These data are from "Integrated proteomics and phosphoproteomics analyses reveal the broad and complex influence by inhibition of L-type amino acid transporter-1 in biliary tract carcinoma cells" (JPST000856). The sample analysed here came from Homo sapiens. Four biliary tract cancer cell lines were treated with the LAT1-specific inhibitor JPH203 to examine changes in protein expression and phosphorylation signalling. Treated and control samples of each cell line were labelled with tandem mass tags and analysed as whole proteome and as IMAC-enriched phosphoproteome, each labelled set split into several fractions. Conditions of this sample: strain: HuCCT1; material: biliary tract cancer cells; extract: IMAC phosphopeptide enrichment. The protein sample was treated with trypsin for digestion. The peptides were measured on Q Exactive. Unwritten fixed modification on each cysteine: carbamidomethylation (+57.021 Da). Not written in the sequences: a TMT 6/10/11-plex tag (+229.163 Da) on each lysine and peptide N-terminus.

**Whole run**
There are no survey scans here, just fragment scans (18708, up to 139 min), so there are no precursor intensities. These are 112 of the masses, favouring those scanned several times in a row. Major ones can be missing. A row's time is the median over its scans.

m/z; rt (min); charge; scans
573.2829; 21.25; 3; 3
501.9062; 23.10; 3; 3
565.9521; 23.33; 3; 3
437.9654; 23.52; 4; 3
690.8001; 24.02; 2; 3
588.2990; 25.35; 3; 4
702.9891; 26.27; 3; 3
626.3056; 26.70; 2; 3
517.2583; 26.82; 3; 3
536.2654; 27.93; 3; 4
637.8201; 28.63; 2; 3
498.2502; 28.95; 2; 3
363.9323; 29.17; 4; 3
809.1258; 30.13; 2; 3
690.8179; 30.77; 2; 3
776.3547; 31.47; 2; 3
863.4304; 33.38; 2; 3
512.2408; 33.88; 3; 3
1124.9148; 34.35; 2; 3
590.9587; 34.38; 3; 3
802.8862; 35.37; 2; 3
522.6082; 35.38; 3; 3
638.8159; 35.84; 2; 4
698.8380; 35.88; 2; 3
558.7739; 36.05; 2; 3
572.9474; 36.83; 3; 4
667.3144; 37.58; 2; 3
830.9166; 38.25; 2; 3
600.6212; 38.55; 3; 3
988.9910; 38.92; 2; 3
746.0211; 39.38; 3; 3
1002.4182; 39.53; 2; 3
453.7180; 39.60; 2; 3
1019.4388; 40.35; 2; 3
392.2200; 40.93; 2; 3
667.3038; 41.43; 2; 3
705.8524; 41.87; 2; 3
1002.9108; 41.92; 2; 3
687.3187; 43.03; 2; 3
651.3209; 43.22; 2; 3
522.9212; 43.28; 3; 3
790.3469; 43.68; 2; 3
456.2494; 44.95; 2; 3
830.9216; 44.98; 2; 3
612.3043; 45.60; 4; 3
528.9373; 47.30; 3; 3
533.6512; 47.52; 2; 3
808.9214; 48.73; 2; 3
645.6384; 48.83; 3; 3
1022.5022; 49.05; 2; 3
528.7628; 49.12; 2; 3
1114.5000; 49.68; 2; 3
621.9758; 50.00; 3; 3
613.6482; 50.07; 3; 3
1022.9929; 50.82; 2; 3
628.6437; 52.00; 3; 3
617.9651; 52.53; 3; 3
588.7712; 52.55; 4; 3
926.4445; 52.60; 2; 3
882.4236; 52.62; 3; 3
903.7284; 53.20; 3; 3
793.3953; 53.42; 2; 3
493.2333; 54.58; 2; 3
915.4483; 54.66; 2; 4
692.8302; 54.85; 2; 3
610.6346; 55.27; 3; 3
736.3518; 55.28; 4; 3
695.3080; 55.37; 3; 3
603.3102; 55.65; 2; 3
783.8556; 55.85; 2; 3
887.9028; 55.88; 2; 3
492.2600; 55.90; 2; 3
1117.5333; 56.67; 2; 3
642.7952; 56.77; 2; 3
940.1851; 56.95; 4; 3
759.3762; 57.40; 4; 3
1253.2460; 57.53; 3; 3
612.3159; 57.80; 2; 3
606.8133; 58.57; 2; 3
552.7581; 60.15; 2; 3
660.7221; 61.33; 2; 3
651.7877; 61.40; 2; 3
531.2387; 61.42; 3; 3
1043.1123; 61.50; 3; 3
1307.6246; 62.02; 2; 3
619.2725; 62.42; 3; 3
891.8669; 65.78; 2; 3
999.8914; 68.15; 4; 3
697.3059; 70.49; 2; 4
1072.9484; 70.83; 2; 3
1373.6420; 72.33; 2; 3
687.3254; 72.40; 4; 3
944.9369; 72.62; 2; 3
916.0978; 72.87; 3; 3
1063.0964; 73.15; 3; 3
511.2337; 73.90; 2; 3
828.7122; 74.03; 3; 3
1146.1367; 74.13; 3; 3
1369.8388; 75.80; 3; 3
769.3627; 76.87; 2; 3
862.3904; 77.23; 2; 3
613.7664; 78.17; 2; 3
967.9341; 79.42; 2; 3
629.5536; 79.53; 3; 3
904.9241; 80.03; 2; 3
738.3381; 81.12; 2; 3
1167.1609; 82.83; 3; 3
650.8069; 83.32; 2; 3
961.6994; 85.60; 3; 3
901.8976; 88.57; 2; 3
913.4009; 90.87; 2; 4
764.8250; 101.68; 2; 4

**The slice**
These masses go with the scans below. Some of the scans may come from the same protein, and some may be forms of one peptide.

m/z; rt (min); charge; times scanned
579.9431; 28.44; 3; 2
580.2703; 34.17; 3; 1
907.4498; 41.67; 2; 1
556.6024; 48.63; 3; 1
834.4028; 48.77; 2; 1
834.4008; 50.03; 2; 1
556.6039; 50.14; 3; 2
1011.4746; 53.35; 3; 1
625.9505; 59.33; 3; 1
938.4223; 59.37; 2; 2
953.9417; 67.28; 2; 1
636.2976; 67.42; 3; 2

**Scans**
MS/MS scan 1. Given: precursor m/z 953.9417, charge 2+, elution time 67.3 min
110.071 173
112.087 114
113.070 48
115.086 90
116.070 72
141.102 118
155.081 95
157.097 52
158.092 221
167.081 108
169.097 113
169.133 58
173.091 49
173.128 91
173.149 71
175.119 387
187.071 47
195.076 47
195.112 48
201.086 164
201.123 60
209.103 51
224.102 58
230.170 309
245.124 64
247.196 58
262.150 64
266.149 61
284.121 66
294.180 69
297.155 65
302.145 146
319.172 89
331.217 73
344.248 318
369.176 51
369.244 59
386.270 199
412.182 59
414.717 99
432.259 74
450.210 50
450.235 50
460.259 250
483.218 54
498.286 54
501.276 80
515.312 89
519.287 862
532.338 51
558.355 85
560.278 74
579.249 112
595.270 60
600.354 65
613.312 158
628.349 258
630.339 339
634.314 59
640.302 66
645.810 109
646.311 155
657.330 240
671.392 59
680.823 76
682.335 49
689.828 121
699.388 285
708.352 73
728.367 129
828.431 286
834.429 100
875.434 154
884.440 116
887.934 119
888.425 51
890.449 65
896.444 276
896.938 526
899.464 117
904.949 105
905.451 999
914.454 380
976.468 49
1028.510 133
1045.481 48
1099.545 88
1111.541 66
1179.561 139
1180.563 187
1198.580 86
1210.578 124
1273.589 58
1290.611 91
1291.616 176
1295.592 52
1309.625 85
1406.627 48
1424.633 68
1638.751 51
Peptide candidates:
- REDS[Phospho]FESLDSLGSR | 85%
- REDSFES[Phospho]LDSLGSR | 10%
Protein: LIM domain only protein 7 (LMO7, Q8WWI1)
Peaks accounted for (top candidate):
m/z 175.12: y1
m/z 262.15: y2
m/z 319.17: y3
m/z 432.26: y4
m/z 519.29: y5
m/z 634.31: y6
m/z 834.43: y8
m/z 386.27: b1
m/z 515.31: b2
m/z 630.34: b3
m/z 158.09: y1-NH3
m/z 245.12: y2-NH3
m/z 302.15: y3-NH3
m/z 501.28: y5-H2O
m/z 1179.56: y11-H3PO4
m/z 498.29: b2-NH3
m/z 613.31: b3-NH3
m/z 1290.61: b9-H3PO4
m/z 645.81: b9-H3PO4^2+
m/z 904.95: p-H3PO4^2+
m/z 112.09: immonium R-NH3
m/z 230.17: whole tag
m/z 646.31: b9-H3PO4^2+ iso1
m/z 1180.56: y11-H3PO4 iso1

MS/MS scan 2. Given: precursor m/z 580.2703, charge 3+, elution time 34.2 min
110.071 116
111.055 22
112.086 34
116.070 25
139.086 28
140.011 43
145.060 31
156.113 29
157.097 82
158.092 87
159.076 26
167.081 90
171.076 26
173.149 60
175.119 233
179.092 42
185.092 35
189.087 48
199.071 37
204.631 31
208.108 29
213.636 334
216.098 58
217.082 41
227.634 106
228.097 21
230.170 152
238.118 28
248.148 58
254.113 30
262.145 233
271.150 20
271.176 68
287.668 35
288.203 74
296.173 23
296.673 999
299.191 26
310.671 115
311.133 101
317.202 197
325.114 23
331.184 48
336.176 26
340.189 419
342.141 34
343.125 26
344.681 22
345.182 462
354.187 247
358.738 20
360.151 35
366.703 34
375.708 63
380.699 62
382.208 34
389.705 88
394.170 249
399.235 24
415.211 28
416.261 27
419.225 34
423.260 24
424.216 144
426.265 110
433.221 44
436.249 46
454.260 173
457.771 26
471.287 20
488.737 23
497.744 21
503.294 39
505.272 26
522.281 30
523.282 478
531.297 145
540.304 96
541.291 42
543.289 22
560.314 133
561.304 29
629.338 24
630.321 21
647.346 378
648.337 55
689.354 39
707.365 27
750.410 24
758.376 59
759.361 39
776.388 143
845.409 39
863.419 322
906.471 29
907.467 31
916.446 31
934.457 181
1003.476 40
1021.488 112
Peptide candidates:
- SHSPS[Phospho]ASQ[Deamidated]SGSQLR | 90%
Protein: LIM domain only protein 7 (LMO7, Q8WWI1)
Peaks accounted for:
m/z 175.12: y1
m/z 288.20: y2
m/z 416.26: y3
m/z 503.29: y4
m/z 560.31: y5
m/z 647.35: y6
m/z 776.39: y7
m/z 863.42: y8
m/z 934.46: y9
m/z 317.20: b1
m/z 454.26: b2
m/z 227.63: b2^2+
m/z 541.29: b3
m/z 271.15: b3^2+
m/z 158.09: y1-NH3
m/z 271.18: y2-NH3
m/z 399.24: y3-NH3
m/z 543.29: y5-NH3
m/z 629.34: y6-H2O
m/z 630.32: y6-NH3
m/z 758.38: y7-H2O
m/z 759.36: y7-NH3
m/z 845.41: y8-H2O
m/z 916.45: y9-H2O
m/z 1003.48: y10-H3PO4
m/z 436.25: b2-H2O
m/z 523.28: b3-H2O
m/z 262.15: b3-H2O^2+
m/z 310.67: b4-H2O^2+
m/z 707.37: b5-H3PO4
m/z 354.19: b5-H3PO4^2+
m/z 394.17: b5-H2O^2+
m/z 389.71: b6-H3PO4^2+
m/z 433.22: b7-H3PO4^2+
m/z 497.74: b8-H3PO4^2+
m/z 426.27: a2
m/z 145.06: internal SG
m/z 157.10: internal SP-CO
m/z 159.08: internal AS
m/z 167.08: internal SP-H2O
m/z 185.09: internal SP
m/z 189.09: internal SQ[Deamidated]-CO
m/z 199.07: internal SQ[Deamidated]-H2O
m/z 216.10: internal SQ
m/z 217.08: internal SQ[Deamidated]
m/z 360.15: internal SGSQ
m/z 110.07: immonium H
m/z 112.09: immonium R-NH3
m/z 230.17: whole tag

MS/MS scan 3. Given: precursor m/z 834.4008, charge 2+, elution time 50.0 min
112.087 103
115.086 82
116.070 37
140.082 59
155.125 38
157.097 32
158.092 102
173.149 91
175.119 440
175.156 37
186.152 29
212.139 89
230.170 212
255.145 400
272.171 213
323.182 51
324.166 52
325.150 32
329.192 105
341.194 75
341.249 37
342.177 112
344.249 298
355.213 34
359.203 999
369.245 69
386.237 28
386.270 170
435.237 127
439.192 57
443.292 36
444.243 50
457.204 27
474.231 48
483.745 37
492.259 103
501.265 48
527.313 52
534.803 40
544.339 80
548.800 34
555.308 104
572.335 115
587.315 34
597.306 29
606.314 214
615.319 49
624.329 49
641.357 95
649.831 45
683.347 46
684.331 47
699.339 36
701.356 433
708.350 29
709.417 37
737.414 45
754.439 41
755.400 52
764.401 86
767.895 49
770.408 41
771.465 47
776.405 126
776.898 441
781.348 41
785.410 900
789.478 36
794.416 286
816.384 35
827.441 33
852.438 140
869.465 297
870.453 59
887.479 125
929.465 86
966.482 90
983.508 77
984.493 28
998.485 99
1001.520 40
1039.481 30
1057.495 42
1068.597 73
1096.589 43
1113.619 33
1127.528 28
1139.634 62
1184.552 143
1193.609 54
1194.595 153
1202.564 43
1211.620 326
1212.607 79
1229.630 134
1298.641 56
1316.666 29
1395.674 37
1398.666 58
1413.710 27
Peptide candidates:
- RGES[Phospho]LDNLDSPR | 99%
Protein: LIM domain only protein 7 (LMO7, Q8WWI1)
Peaks accounted for:
m/z 175.12: y1
m/z 272.17: y2
m/z 359.20: y3
m/z 474.23: y4
m/z 587.32: y5
m/z 701.36: y6
m/z 816.38: y7
m/z 929.47: y8
m/z 386.27: b1
m/z 443.29: b2
m/z 572.34: b3
m/z 158.09: y1-NH3
m/z 255.15: y2-NH3
m/z 341.19: y3-H2O
m/z 342.18: y3-NH3
m/z 457.20: y4-NH3
m/z 683.35: y6-H2O
m/z 684.33: y6-NH3
m/z 998.49: y9-H3PO4
m/z 1127.53: y10-H3PO4
m/z 1184.55: y11-H3PO4
m/z 555.31: b3-NH3
m/z 641.36: b4-H3PO4
m/z 754.44: b5-H3PO4
m/z 869.47: b6-H3PO4
m/z 435.24: b6-H3PO4^2+
m/z 983.51: b7-H3PO4
m/z 492.26: b7-H3PO4^2+
m/z 1096.59: b8-H3PO4
m/z 548.80: b8-H3PO4^2+
m/z 1211.62: b9-H3PO4
m/z 606.31: b9-H3PO4^2+
m/z 1298.64: b10-H3PO4
m/z 649.83: b10-H3PO4^2+
m/z 544.34: a3
m/z 785.41: p-H3PO4^2+
m/z 112.09: immonium R-NH3
m/z 230.17: whole tag

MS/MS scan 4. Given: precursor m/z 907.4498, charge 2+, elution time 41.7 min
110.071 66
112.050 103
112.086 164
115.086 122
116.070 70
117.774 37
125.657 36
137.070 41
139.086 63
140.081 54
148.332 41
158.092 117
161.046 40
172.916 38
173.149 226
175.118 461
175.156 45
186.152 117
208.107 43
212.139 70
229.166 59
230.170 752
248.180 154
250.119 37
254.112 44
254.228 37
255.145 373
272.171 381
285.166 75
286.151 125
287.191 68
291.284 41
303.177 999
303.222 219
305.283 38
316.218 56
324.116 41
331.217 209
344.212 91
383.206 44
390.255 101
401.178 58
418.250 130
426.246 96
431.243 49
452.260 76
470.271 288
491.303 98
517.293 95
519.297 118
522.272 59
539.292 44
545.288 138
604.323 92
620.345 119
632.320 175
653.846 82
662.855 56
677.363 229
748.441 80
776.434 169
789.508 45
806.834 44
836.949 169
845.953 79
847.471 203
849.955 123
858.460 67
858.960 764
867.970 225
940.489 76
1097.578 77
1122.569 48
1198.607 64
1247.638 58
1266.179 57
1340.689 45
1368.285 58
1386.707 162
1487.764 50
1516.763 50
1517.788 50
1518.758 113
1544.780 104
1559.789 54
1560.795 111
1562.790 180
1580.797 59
Peptide candidates:
- TSTTGVATTQS[Phospho]PTPR | 85%
- TSTTGVATTQSPT[Phospho]PR | 10%
Protein: LIM domain only protein 7 (LMO7, Q8WWI1)
Peaks accounted for (top candidate):
m/z 175.12: y1
m/z 272.17: y2
m/z 470.27: y4
m/z 331.22: b1
m/z 418.25: b2
m/z 519.30: b3
m/z 620.35: b4
m/z 677.36: b5
m/z 776.43: b6
m/z 847.47: b7
m/z 158.09: y1-NH3
m/z 255.15: y2-NH3
m/z 452.26: y4-H2O
m/z 539.29: y5-H3PO4
m/z 940.49: y9-H3PO4
m/z 303.22: a1
m/z 390.26: a2
m/z 491.30: a3
m/z 748.44: a6
m/z 858.46: p-H3PO4^2+
m/z 112.09: immonium R-NH3
m/z 230.17: whole tag

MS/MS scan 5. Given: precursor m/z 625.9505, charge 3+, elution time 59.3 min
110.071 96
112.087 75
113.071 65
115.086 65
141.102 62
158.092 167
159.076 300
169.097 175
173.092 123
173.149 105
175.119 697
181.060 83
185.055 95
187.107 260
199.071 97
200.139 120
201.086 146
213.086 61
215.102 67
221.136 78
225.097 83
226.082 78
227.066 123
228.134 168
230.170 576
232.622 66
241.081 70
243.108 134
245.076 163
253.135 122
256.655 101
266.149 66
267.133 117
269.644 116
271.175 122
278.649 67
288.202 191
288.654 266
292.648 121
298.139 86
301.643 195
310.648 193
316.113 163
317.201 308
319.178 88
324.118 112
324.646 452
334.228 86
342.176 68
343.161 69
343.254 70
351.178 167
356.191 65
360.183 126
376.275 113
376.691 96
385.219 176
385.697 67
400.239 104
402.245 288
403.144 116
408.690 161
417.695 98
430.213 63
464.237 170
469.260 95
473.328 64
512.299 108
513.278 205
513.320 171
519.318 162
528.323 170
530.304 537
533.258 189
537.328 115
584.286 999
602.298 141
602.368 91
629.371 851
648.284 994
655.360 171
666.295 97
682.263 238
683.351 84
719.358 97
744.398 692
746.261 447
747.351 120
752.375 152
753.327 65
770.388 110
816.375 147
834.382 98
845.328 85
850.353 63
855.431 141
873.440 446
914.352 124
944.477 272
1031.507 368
Peptide candidates:
- SM[Oxidation]S[Phospho]DVSAEDVQNLR | 99%
Protein: LIM domain only protein 7 (LMO7, Q8WWI1)
Peaks accounted for:
m/z 175.12: y1
m/z 288.20: y2
m/z 402.25: y3
m/z 530.30: y4
m/z 629.37: y5
m/z 744.40: y6
m/z 873.44: y7
m/z 944.48: y8
m/z 1031.51: y9
m/z 317.20: b1
m/z 464.24: b2
m/z 746.26: b4
m/z 845.33: b5
m/z 158.09: y1-NH3
m/z 271.18: y2-NH3
m/z 385.22: y3-NH3
m/z 513.28: y4-NH3
m/z 855.43: y7-H2O
m/z 400.24: b2-CH4SO
m/z 533.26: b3-H3PO4
m/z 648.28: b4-H3PO4
m/z 682.26: b4-CH4SO
m/z 747.35: b5-H3PO4
m/z 834.38: b6-H3PO4
m/z 914.35: b6-H2O
m/z 159.08: internal SA
m/z 169.10: internal VS-H2O
m/z 173.09: internal AE-CO
m/z 187.11: internal VS
m/z 200.14: internal VQ-CO
m/z 201.09: internal AE
m/z 215.10: internal DV
m/z 227.07: internal ED-H2O
m/z 228.13: internal VQ
m/z 243.11: internal QN
m/z 245.08: internal ED
m/z 316.11: internal AED
m/z 342.18: internal VQN
m/z 343.16: internal DVQ
m/z 356.19: internal QNL
m/z 403.14: internal SAED
m/z 112.09: immonium R-NH3
m/z 230.17: whole tag

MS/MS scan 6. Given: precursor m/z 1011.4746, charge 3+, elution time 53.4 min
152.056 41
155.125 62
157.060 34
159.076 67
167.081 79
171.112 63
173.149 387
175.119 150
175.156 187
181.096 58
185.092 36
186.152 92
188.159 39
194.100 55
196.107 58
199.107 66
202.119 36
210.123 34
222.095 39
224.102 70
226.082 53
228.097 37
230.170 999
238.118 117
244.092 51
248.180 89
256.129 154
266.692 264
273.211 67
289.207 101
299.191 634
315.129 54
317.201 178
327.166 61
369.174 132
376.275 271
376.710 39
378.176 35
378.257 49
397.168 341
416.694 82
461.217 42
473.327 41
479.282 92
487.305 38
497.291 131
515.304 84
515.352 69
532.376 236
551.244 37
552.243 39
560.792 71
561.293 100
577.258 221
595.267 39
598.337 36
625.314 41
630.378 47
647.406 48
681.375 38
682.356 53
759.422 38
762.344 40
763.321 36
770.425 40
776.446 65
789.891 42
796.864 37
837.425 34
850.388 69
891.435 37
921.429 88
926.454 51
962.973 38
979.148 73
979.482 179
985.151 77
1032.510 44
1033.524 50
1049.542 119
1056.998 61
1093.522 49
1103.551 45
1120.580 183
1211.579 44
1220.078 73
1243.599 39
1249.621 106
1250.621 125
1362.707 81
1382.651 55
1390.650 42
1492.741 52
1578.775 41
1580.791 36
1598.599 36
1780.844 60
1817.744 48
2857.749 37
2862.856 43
Peptide candidates:
- S[Phospho]PTPSAASSSASNSELEAGSEEDRK | 95%
Protein: Protein phosphatase Slingshot homolog 1 (SSH1, Q8WYL5)
Peaks accounted for:
m/z 376.28: y1
m/z 532.38: y2
m/z 266.69: y2^2+
m/z 647.41: y3
m/z 776.45: y4
m/z 1049.54: y7
m/z 1120.58: y8
m/z 560.79: y8^2+
m/z 1249.62: y9
m/z 625.31: y9^2+
m/z 1362.71: y10
m/z 1578.78: y12
m/z 789.89: y12^2+
m/z 397.17: b1
m/z 595.27: b3
m/z 850.39: b6
m/z 921.43: b7
m/z 515.35: y2-NH3
m/z 630.38: y3-NH3
m/z 759.42: y4-NH3
m/z 1032.51: y7-NH3
m/z 1103.55: y8-NH3
m/z 497.29: b3-H3PO4
m/z 577.26: b3-H2O
m/z 681.38: b5-H3PO4
m/z 369.17: a1
m/z 238.12: internal PSA-H2O
m/z 256.13: internal PSA
m/z 327.17: internal PSAA
m/z 230.17: whole tag
m/z 1250.62: y9 iso1

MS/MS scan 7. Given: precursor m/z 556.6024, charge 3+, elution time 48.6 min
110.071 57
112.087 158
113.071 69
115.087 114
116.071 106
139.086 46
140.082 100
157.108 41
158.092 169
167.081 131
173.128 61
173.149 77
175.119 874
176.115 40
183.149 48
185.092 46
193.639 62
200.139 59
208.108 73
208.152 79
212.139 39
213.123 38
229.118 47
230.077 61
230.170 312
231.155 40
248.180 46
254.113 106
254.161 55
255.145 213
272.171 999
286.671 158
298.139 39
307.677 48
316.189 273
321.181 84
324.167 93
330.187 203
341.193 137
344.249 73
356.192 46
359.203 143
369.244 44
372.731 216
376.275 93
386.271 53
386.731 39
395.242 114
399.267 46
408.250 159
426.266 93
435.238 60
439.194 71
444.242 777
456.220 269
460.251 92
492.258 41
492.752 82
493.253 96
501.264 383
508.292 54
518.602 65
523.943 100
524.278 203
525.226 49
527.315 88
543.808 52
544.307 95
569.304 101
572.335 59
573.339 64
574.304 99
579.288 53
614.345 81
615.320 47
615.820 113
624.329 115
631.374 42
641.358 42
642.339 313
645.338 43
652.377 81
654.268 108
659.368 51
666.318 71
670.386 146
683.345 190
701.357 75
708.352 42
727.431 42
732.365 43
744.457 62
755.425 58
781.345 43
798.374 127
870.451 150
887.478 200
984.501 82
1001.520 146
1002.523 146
The same neutral mass as scan 3, at another charge. A modification may sit on another residue here, which would move the fragments between the two sites. The peaks in common include scan 3's b1, b3, y1 and y2.
Peptide candidates:
- RGESLDNLDS[Phospho]PR | 99%
Protein: LIM domain only protein 7 (LMO7, Q8WWI1)
Peaks accounted for:
m/z 175.12: y1
m/z 272.17: y2
m/z 386.27: b1
m/z 193.64: b1^2+
m/z 572.34: b3
m/z 286.67: b3^2+
m/z 659.37: b4
m/z 330.19: b4^2+
m/z 386.73: b5^2+
m/z 887.48: b6
m/z 444.24: b6^2+
m/z 1001.52: b7
m/z 501.26: b7^2+
m/z 615.32: b9^2+
m/z 157.11: y1-H2O
m/z 158.09: y1-NH3
m/z 254.16: y2-H2O
m/z 255.15: y2-NH3
m/z 341.19: y3-H3PO4
m/z 456.22: y4-H3PO4
m/z 569.30: y5-H3PO4
m/z 683.35: y6-H3PO4
m/z 798.37: y7-H3PO4
m/z 426.27: b2-NH3
m/z 641.36: b4-H2O
m/z 642.34: b4-NH3
m/z 321.18: b4-H2O^2+
m/z 755.43: b5-NH3
m/z 870.45: b6-NH3
m/z 435.24: b6-H2O^2+
m/z 984.50: b7-NH3
m/z 492.26: b7-H2O^2+
m/z 492.75: b7-NH3^2+
m/z 631.37: a4
m/z 523.94: p-H3PO4^3+
m/z 229.12: internal LD
m/z 230.08: internal DN
m/z 112.09: immonium R-NH3
m/z 230.17: whole tag
m/z 493.25: b7-NH3^2+ iso1
m/z 1002.52: b7 iso1

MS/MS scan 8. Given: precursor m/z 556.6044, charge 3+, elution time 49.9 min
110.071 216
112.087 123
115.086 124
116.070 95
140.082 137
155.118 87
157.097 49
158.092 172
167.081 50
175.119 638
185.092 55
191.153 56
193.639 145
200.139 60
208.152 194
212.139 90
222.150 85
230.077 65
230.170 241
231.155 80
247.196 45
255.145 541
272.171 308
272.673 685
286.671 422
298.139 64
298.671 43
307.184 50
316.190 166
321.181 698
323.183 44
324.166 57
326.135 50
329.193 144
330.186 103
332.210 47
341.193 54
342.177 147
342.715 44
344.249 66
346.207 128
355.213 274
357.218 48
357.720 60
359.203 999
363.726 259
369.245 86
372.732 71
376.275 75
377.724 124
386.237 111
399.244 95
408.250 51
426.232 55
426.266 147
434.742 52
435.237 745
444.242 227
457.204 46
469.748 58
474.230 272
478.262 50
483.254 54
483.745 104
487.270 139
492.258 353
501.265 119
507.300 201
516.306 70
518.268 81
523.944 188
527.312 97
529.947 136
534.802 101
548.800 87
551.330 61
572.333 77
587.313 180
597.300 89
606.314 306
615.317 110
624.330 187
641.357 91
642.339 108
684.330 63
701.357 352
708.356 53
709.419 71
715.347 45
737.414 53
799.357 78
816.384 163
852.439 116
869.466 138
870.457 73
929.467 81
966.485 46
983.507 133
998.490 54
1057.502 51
Same neutral mass as scan 3, in a different charge state and at about the same time. Shared peaks include scan 3's y1, y2, y3, y4, y5, y6, y7 and y8.
Peptide candidates:
- RGES[Phospho]LDNLDSPR | 99%
Protein: LIM domain only protein 7 (LMO7, Q8WWI1)
Peaks accounted for:
m/z 175.12: y1
m/z 272.17: y2
m/z 359.20: y3
m/z 474.23: y4
m/z 587.31: y5
m/z 701.36: y6
m/z 816.38: y7
m/z 929.47: y8
m/z 193.64: b1^2+
m/z 222.15: b2^2+
m/z 572.33: b3
m/z 286.67: b3^2+
m/z 158.09: y1-NH3
m/z 255.15: y2-NH3
m/z 341.19: y3-H2O
m/z 342.18: y3-NH3
m/z 457.20: y4-NH3
m/z 684.33: y6-NH3
m/z 799.36: y7-NH3
m/z 998.49: y9-H3PO4
m/z 426.27: b2-NH3
m/z 641.36: b4-H3PO4
m/z 321.18: b4-H3PO4^2+
m/z 377.72: b5-H3PO4^2+
m/z 869.47: b6-H3PO4
m/z 435.24: b6-H3PO4^2+
m/z 983.51: b7-H3PO4
m/z 492.26: b7-H3PO4^2+
m/z 548.80: b8-H3PO4^2+
m/z 606.31: b9-H3PO4^2+
m/z 523.94: p-H3PO4^3+
m/z 157.10: internal SP-CO
m/z 167.08: internal SP-H2O
m/z 185.09: internal SP
m/z 230.08: internal DN
m/z 112.09: immonium R-NH3
m/z 230.17: whole tag

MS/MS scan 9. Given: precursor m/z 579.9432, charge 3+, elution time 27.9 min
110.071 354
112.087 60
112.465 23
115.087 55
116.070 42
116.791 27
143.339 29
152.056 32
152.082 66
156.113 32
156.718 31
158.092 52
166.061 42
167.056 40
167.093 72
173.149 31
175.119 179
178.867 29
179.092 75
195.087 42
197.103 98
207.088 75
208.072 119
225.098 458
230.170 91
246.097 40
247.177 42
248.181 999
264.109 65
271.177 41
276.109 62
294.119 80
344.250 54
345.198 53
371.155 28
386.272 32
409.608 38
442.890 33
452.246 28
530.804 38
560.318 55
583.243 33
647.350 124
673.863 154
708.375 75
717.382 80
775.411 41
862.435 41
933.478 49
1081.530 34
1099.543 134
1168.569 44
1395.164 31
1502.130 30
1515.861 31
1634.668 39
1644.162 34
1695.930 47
Against scan 2, the neutral mass is about 0.98 Da lighter. Recurring here: that scan's y1, y5 and y6. Shifted by that mass: scan 2's y7 to 775.41, y8 to 862.44, y9 to 933.48.
Peptide candidates:
- SHSPS[Phospho]ASQSGSQLR | 55%
- SHS[Phospho]PSASQSGSQLR | 35%
- S[Phospho]HSPSASQSGSQLR | 5%
Protein: LIM domain only protein 7 (LMO7, Q8WWI1)
Peaks accounted for (top candidate):
m/z 175.12: y1
m/z 560.32: y5
m/z 647.35: y6
m/z 775.41: y7
m/z 862.44: y8
m/z 933.48: y9
m/z 158.09: y1-NH3
m/z 271.18: y2-NH3
m/z 1099.54: y11-H3PO4
m/z 110.07: immonium H
m/z 112.09: immonium R-NH3
m/z 230.17: whole tag

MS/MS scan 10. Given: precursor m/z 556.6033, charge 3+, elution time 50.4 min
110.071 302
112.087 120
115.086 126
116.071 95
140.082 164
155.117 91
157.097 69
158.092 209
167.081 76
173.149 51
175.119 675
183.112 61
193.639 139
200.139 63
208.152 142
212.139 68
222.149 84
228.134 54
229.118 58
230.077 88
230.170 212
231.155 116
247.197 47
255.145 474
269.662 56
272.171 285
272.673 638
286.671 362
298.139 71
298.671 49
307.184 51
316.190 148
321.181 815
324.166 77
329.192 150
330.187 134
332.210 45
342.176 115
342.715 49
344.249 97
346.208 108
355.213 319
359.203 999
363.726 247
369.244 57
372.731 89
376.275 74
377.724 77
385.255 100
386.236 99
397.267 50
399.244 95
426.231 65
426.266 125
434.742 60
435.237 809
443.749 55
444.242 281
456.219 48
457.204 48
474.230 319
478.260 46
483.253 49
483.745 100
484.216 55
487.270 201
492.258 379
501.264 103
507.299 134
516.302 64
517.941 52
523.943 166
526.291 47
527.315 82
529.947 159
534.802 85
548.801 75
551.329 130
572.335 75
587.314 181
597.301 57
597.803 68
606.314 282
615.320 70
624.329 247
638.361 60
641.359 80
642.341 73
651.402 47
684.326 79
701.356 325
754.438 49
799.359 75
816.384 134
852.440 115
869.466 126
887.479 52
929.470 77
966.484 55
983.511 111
Same neutral mass as scan 3, in a different charge state and at about the same time. Shared peaks include scan 3's y1, y2, y3, y4, y5, y6, y7 and y8.
Peptide candidates:
- RGES[Phospho]LDNLDSPR | 99%
Protein: LIM domain only protein 7 (LMO7, Q8WWI1)
Peaks accounted for:
m/z 175.12: y1
m/z 272.17: y2
m/z 359.20: y3
m/z 474.23: y4
m/z 587.31: y5
m/z 701.36: y6
m/z 816.38: y7
m/z 929.47: y8
m/z 193.64: b1^2+
m/z 222.15: b2^2+
m/z 572.34: b3
m/z 286.67: b3^2+
m/z 158.09: y1-NH3
m/z 255.15: y2-NH3
m/z 342.18: y3-NH3
m/z 456.22: y4-H2O
m/z 457.20: y4-NH3
m/z 684.33: y6-NH3
m/z 799.36: y7-NH3
m/z 426.27: b2-NH3
m/z 641.36: b4-H3PO4
m/z 321.18: b4-H3PO4^2+
m/z 754.44: b5-H3PO4
m/z 377.72: b5-H3PO4^2+
m/z 869.47: b6-H3PO4
m/z 435.24: b6-H3PO4^2+
m/z 983.51: b7-H3PO4
m/z 492.26: b7-H3PO4^2+
m/z 548.80: b8-H3PO4^2+
m/z 606.31: b9-H3PO4^2+
m/z 523.94: p-H3PO4^3+
m/z 200.14: internal NL-CO
m/z 228.13: internal NL
m/z 229.12: internal LD
m/z 230.08: internal DN
m/z 112.09: immonium R-NH3
m/z 230.17: whole tag

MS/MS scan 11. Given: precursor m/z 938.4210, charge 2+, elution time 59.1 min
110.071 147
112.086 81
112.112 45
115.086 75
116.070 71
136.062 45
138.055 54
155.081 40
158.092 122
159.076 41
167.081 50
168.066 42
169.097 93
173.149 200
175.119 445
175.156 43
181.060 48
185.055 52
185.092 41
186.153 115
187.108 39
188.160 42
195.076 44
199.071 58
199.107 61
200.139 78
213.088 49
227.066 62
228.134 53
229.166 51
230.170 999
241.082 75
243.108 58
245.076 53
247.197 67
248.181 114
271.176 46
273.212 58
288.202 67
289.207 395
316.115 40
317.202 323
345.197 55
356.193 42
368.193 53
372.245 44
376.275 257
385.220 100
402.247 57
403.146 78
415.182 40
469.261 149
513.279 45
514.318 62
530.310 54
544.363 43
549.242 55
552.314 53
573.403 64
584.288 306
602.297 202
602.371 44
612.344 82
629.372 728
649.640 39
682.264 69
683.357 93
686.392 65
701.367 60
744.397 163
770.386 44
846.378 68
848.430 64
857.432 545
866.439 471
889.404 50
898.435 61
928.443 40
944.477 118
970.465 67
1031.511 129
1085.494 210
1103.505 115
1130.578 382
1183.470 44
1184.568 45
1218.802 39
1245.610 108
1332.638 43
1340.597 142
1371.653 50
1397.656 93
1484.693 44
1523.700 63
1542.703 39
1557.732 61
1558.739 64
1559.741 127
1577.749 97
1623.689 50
The same neutral mass as scan 5, at another charge and at about the same time. The peaks in common include scan 5's b1, y1, y2, y3, y5, y6, y8 and y9.
Peptide candidates:
- SM[Oxidation]S[Phospho]DVSAEDVQNLR | 90%
- S[Phospho]M[Oxidation]SDVSAEDVQNLR | 10%
Protein: LIM domain only protein 7 (LMO7, Q8WWI1)
Peaks accounted for (top candidate):
m/z 175.12: y1
m/z 288.20: y2
m/z 402.25: y3
m/z 629.37: y5
m/z 744.40: y6
m/z 944.48: y8
m/z 1031.51: y9
m/z 1130.58: y10
m/z 1245.61: y11
m/z 317.20: b1
m/z 158.09: y1-NH3
m/z 271.18: y2-NH3
m/z 385.22: y3-NH3
m/z 513.28: y4-NH3
m/z 612.34: y5-NH3
m/z 682.26: b4-CH4SO
m/z 1183.47: b9-CH4SO
m/z 289.21: a1
m/z 316.12: internal AED
m/z 356.19: internal QNL
m/z 403.15: internal SAED
m/z 415.18: internal AEDV
m/z 112.09: immonium R-NH3
m/z 230.17: whole tag

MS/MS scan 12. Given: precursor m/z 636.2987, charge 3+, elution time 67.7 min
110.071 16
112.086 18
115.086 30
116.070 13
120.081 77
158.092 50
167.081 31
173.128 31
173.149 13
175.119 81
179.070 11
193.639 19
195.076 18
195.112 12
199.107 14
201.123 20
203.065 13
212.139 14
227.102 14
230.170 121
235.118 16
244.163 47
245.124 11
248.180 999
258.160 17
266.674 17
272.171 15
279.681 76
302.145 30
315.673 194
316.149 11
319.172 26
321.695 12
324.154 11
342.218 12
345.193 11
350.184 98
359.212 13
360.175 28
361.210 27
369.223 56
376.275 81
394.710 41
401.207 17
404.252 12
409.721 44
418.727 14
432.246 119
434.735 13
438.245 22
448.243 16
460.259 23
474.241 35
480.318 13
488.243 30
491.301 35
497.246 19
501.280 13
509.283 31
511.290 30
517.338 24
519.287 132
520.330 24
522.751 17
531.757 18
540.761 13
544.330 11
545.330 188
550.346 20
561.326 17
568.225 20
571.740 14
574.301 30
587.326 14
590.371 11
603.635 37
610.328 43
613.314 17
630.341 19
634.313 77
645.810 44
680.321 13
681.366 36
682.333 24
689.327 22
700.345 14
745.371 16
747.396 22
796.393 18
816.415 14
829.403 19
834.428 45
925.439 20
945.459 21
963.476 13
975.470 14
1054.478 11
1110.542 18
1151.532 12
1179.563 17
Same neutral mass as scan 1, at another charge and at about the same time. Shared peaks include that scan's b3, y1, y3, y5, y6 and y8.
Peptide candidates:
- REDS[Phospho]FESLDSLGSR | 99%
Protein: LIM domain only protein 7 (LMO7, Q8WWI1)
Peaks accounted for:
m/z 175.12: y1
m/z 319.17: y3
m/z 519.29: y5
m/z 634.31: y6
m/z 747.40: y7
m/z 834.43: y8
m/z 963.48: y9
m/z 1110.54: y10
m/z 193.64: b1^2+
m/z 258.16: b2^2+
m/z 630.34: b3
m/z 315.67: b3^2+
m/z 158.09: y1-NH3
m/z 245.12: y2-NH3
m/z 302.15: y3-NH3
m/z 501.28: y5-H2O
m/z 816.42: y8-H2O
m/z 945.46: y9-H2O
m/z 1179.56: y11-H3PO4
m/z 613.31: b3-NH3
m/z 350.18: b4-H3PO4^2+
m/z 975.47: b6-H3PO4
m/z 488.24: b6-H3PO4^2+
m/z 531.76: b7-H3PO4^2+
m/z 571.74: b7-H2O^2+
m/z 645.81: b9-H3PO4^2+
m/z 689.33: b10-H3PO4^2+
m/z 603.64: p-H3PO4^3+
m/z 316.15: internal SLD
m/z 112.09: immonium R-NH3
m/z 120.08: immonium F
m/z 230.17: whole tag

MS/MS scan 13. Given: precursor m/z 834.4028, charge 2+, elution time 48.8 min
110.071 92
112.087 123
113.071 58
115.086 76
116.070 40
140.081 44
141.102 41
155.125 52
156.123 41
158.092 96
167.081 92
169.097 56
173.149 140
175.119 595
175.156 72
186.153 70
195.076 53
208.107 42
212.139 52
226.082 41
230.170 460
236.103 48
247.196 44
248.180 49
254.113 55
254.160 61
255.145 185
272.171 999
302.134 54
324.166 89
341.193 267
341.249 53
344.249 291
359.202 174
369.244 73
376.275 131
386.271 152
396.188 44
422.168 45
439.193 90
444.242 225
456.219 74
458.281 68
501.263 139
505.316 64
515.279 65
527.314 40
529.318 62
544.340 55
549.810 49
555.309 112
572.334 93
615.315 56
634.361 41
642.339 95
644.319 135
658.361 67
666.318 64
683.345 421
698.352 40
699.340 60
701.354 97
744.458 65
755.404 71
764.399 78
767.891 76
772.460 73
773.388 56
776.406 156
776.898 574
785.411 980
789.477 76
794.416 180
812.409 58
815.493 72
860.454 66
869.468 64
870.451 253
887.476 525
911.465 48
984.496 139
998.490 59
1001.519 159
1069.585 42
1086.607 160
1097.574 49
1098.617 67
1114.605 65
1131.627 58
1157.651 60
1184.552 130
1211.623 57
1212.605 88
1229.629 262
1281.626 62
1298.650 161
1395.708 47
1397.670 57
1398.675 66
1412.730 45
Same neutral mass as scan 8, in a different charge state. A modification may sit on another residue here, which would move the fragments between the two sites. Recurring here: scan 8's b3, y1 and y2.
Peptide candidates:
- RGESLDNLDS[Phospho]PR | 99%
Protein: LIM domain only protein 7 (LMO7, Q8WWI1)
Peaks accounted for:
m/z 175.12: y1
m/z 272.17: y2
m/z 386.27: b1
m/z 572.33: b3
m/z 887.48: b6
m/z 444.24: b6^2+
m/z 1001.52: b7
m/z 501.26: b7^2+
m/z 1114.61: b8
m/z 1229.63: b9
m/z 615.32: b9^2+
m/z 158.09: y1-NH3
m/z 254.16: y2-H2O
m/z 255.15: y2-NH3
m/z 341.19: y3-H3PO4
m/z 456.22: y4-H3PO4
m/z 683.35: y6-H3PO4
m/z 911.47: y8-H3PO4
m/z 998.49: y9-H3PO4
m/z 1184.55: y11-H3PO4
m/z 555.31: b3-NH3
m/z 642.34: b4-NH3
m/z 869.47: b6-H2O
m/z 870.45: b6-NH3
m/z 984.50: b7-NH3
m/z 1097.57: b8-NH3
m/z 1211.62: b9-H2O
m/z 1212.61: b9-NH3
m/z 1298.65: b10-H3PO4
m/z 1395.71: b11-H3PO4
m/z 698.35: b11-H3PO4^2+
m/z 544.34: a3
m/z 1086.61: a8
m/z 785.41: p-H3PO4^2+
m/z 112.09: immonium R-NH3
m/z 230.17: whole tag

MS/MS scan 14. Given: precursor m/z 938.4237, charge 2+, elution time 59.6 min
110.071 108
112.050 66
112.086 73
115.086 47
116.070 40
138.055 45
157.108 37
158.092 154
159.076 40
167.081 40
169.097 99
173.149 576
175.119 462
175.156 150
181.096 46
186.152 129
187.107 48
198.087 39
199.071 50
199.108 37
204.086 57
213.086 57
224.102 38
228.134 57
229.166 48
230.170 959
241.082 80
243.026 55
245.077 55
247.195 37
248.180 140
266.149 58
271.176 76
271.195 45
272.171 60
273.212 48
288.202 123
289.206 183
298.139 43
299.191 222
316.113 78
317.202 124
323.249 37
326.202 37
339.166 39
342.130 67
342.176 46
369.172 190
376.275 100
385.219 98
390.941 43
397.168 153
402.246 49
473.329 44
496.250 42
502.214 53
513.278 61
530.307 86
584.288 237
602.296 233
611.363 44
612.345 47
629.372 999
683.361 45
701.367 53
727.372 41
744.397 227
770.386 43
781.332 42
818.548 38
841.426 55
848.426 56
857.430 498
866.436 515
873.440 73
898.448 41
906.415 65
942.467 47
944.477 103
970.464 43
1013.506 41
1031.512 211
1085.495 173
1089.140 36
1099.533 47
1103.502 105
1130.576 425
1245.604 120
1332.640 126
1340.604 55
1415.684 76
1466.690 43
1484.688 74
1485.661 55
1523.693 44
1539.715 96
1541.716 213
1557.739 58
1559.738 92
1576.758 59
Same neutral mass as scan 5, at another charge and at about the same time. A modification may sit on another residue here, which would move the fragments between the two sites. Shared peaks include that scan's y2, y3, y4, y5, y6, y7, y8 and y9.
Peptide candidates:
- S[Phospho]M[Oxidation]SDVSAEDVQNLR | 98%
Protein: LIM domain only protein 7 (LMO7, Q8WWI1)
Peaks accounted for:
m/z 175.12: y1
m/z 288.20: y2
m/z 402.25: y3
m/z 530.31: y4
m/z 629.37: y5
m/z 744.40: y6
m/z 873.44: y7
m/z 944.48: y8
m/z 1031.51: y9
m/z 1130.58: y10
m/z 1245.60: y11
m/z 1332.64: y12
m/z 397.17: b1
m/z 157.11: y1-H2O
m/z 158.09: y1-NH3
m/z 271.18: y2-NH3
m/z 385.22: y3-NH3
m/z 513.28: y4-NH3
m/z 612.35: y5-NH3
m/z 727.37: y6-NH3
m/z 1013.51: y9-H2O
m/z 781.33: b5-CH4SO
m/z 369.17: a1
m/z 906.42: p-CH4SO^2+
m/z 316.11: internal AED
m/z 342.18: internal VQN
m/z 112.09: immonium R-NH3
m/z 230.17: whole tag

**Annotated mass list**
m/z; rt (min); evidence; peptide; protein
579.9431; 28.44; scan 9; SHSPS[Phospho]ASQSGSQLR (site uncertain); LMO7
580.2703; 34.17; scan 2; SHSPS[Phospho]ASQ[Deamidated]SGSQLR; LMO7
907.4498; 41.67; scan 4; TSTTGVATTQS[Phospho]PTPR (site uncertain); LMO7
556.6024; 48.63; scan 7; RGESLDNLDS[Phospho]PR; LMO7
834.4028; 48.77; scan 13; RGESLDNLDS[Phospho]PR; LMO7
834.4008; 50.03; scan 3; RGES[Phospho]LDNLDSPR; LMO7
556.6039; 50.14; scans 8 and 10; RGES[Phospho]LDNLDSPR; LMO7
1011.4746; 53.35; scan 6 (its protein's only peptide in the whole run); S[Phospho]PTPSAASSSASNSELEAGSEEDRK; SSH1 (rests on one peptide)
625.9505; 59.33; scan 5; SM[Oxidation]S[Phospho]DVSAEDVQNLR; LMO7
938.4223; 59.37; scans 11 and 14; S[Phospho]M[Oxidation]SDVSAEDVQNLR; LMO7
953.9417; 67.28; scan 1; REDS[Phospho]FESLDSLGSR (site uncertain); LMO7
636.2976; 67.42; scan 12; REDS[Phospho]FESLDSLGSR; LMO7

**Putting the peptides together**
- Scans 1, 2, 3, 4, 5, 7, 8, 9, 10, 11, 12, 13 and 14: 5 peptides of LIM domain only protein 7 (LMO7, Q8WWI1). These scans cover residues 243-256, 704-717, 1507-1518 and 1576-1604 of its 1683 residues.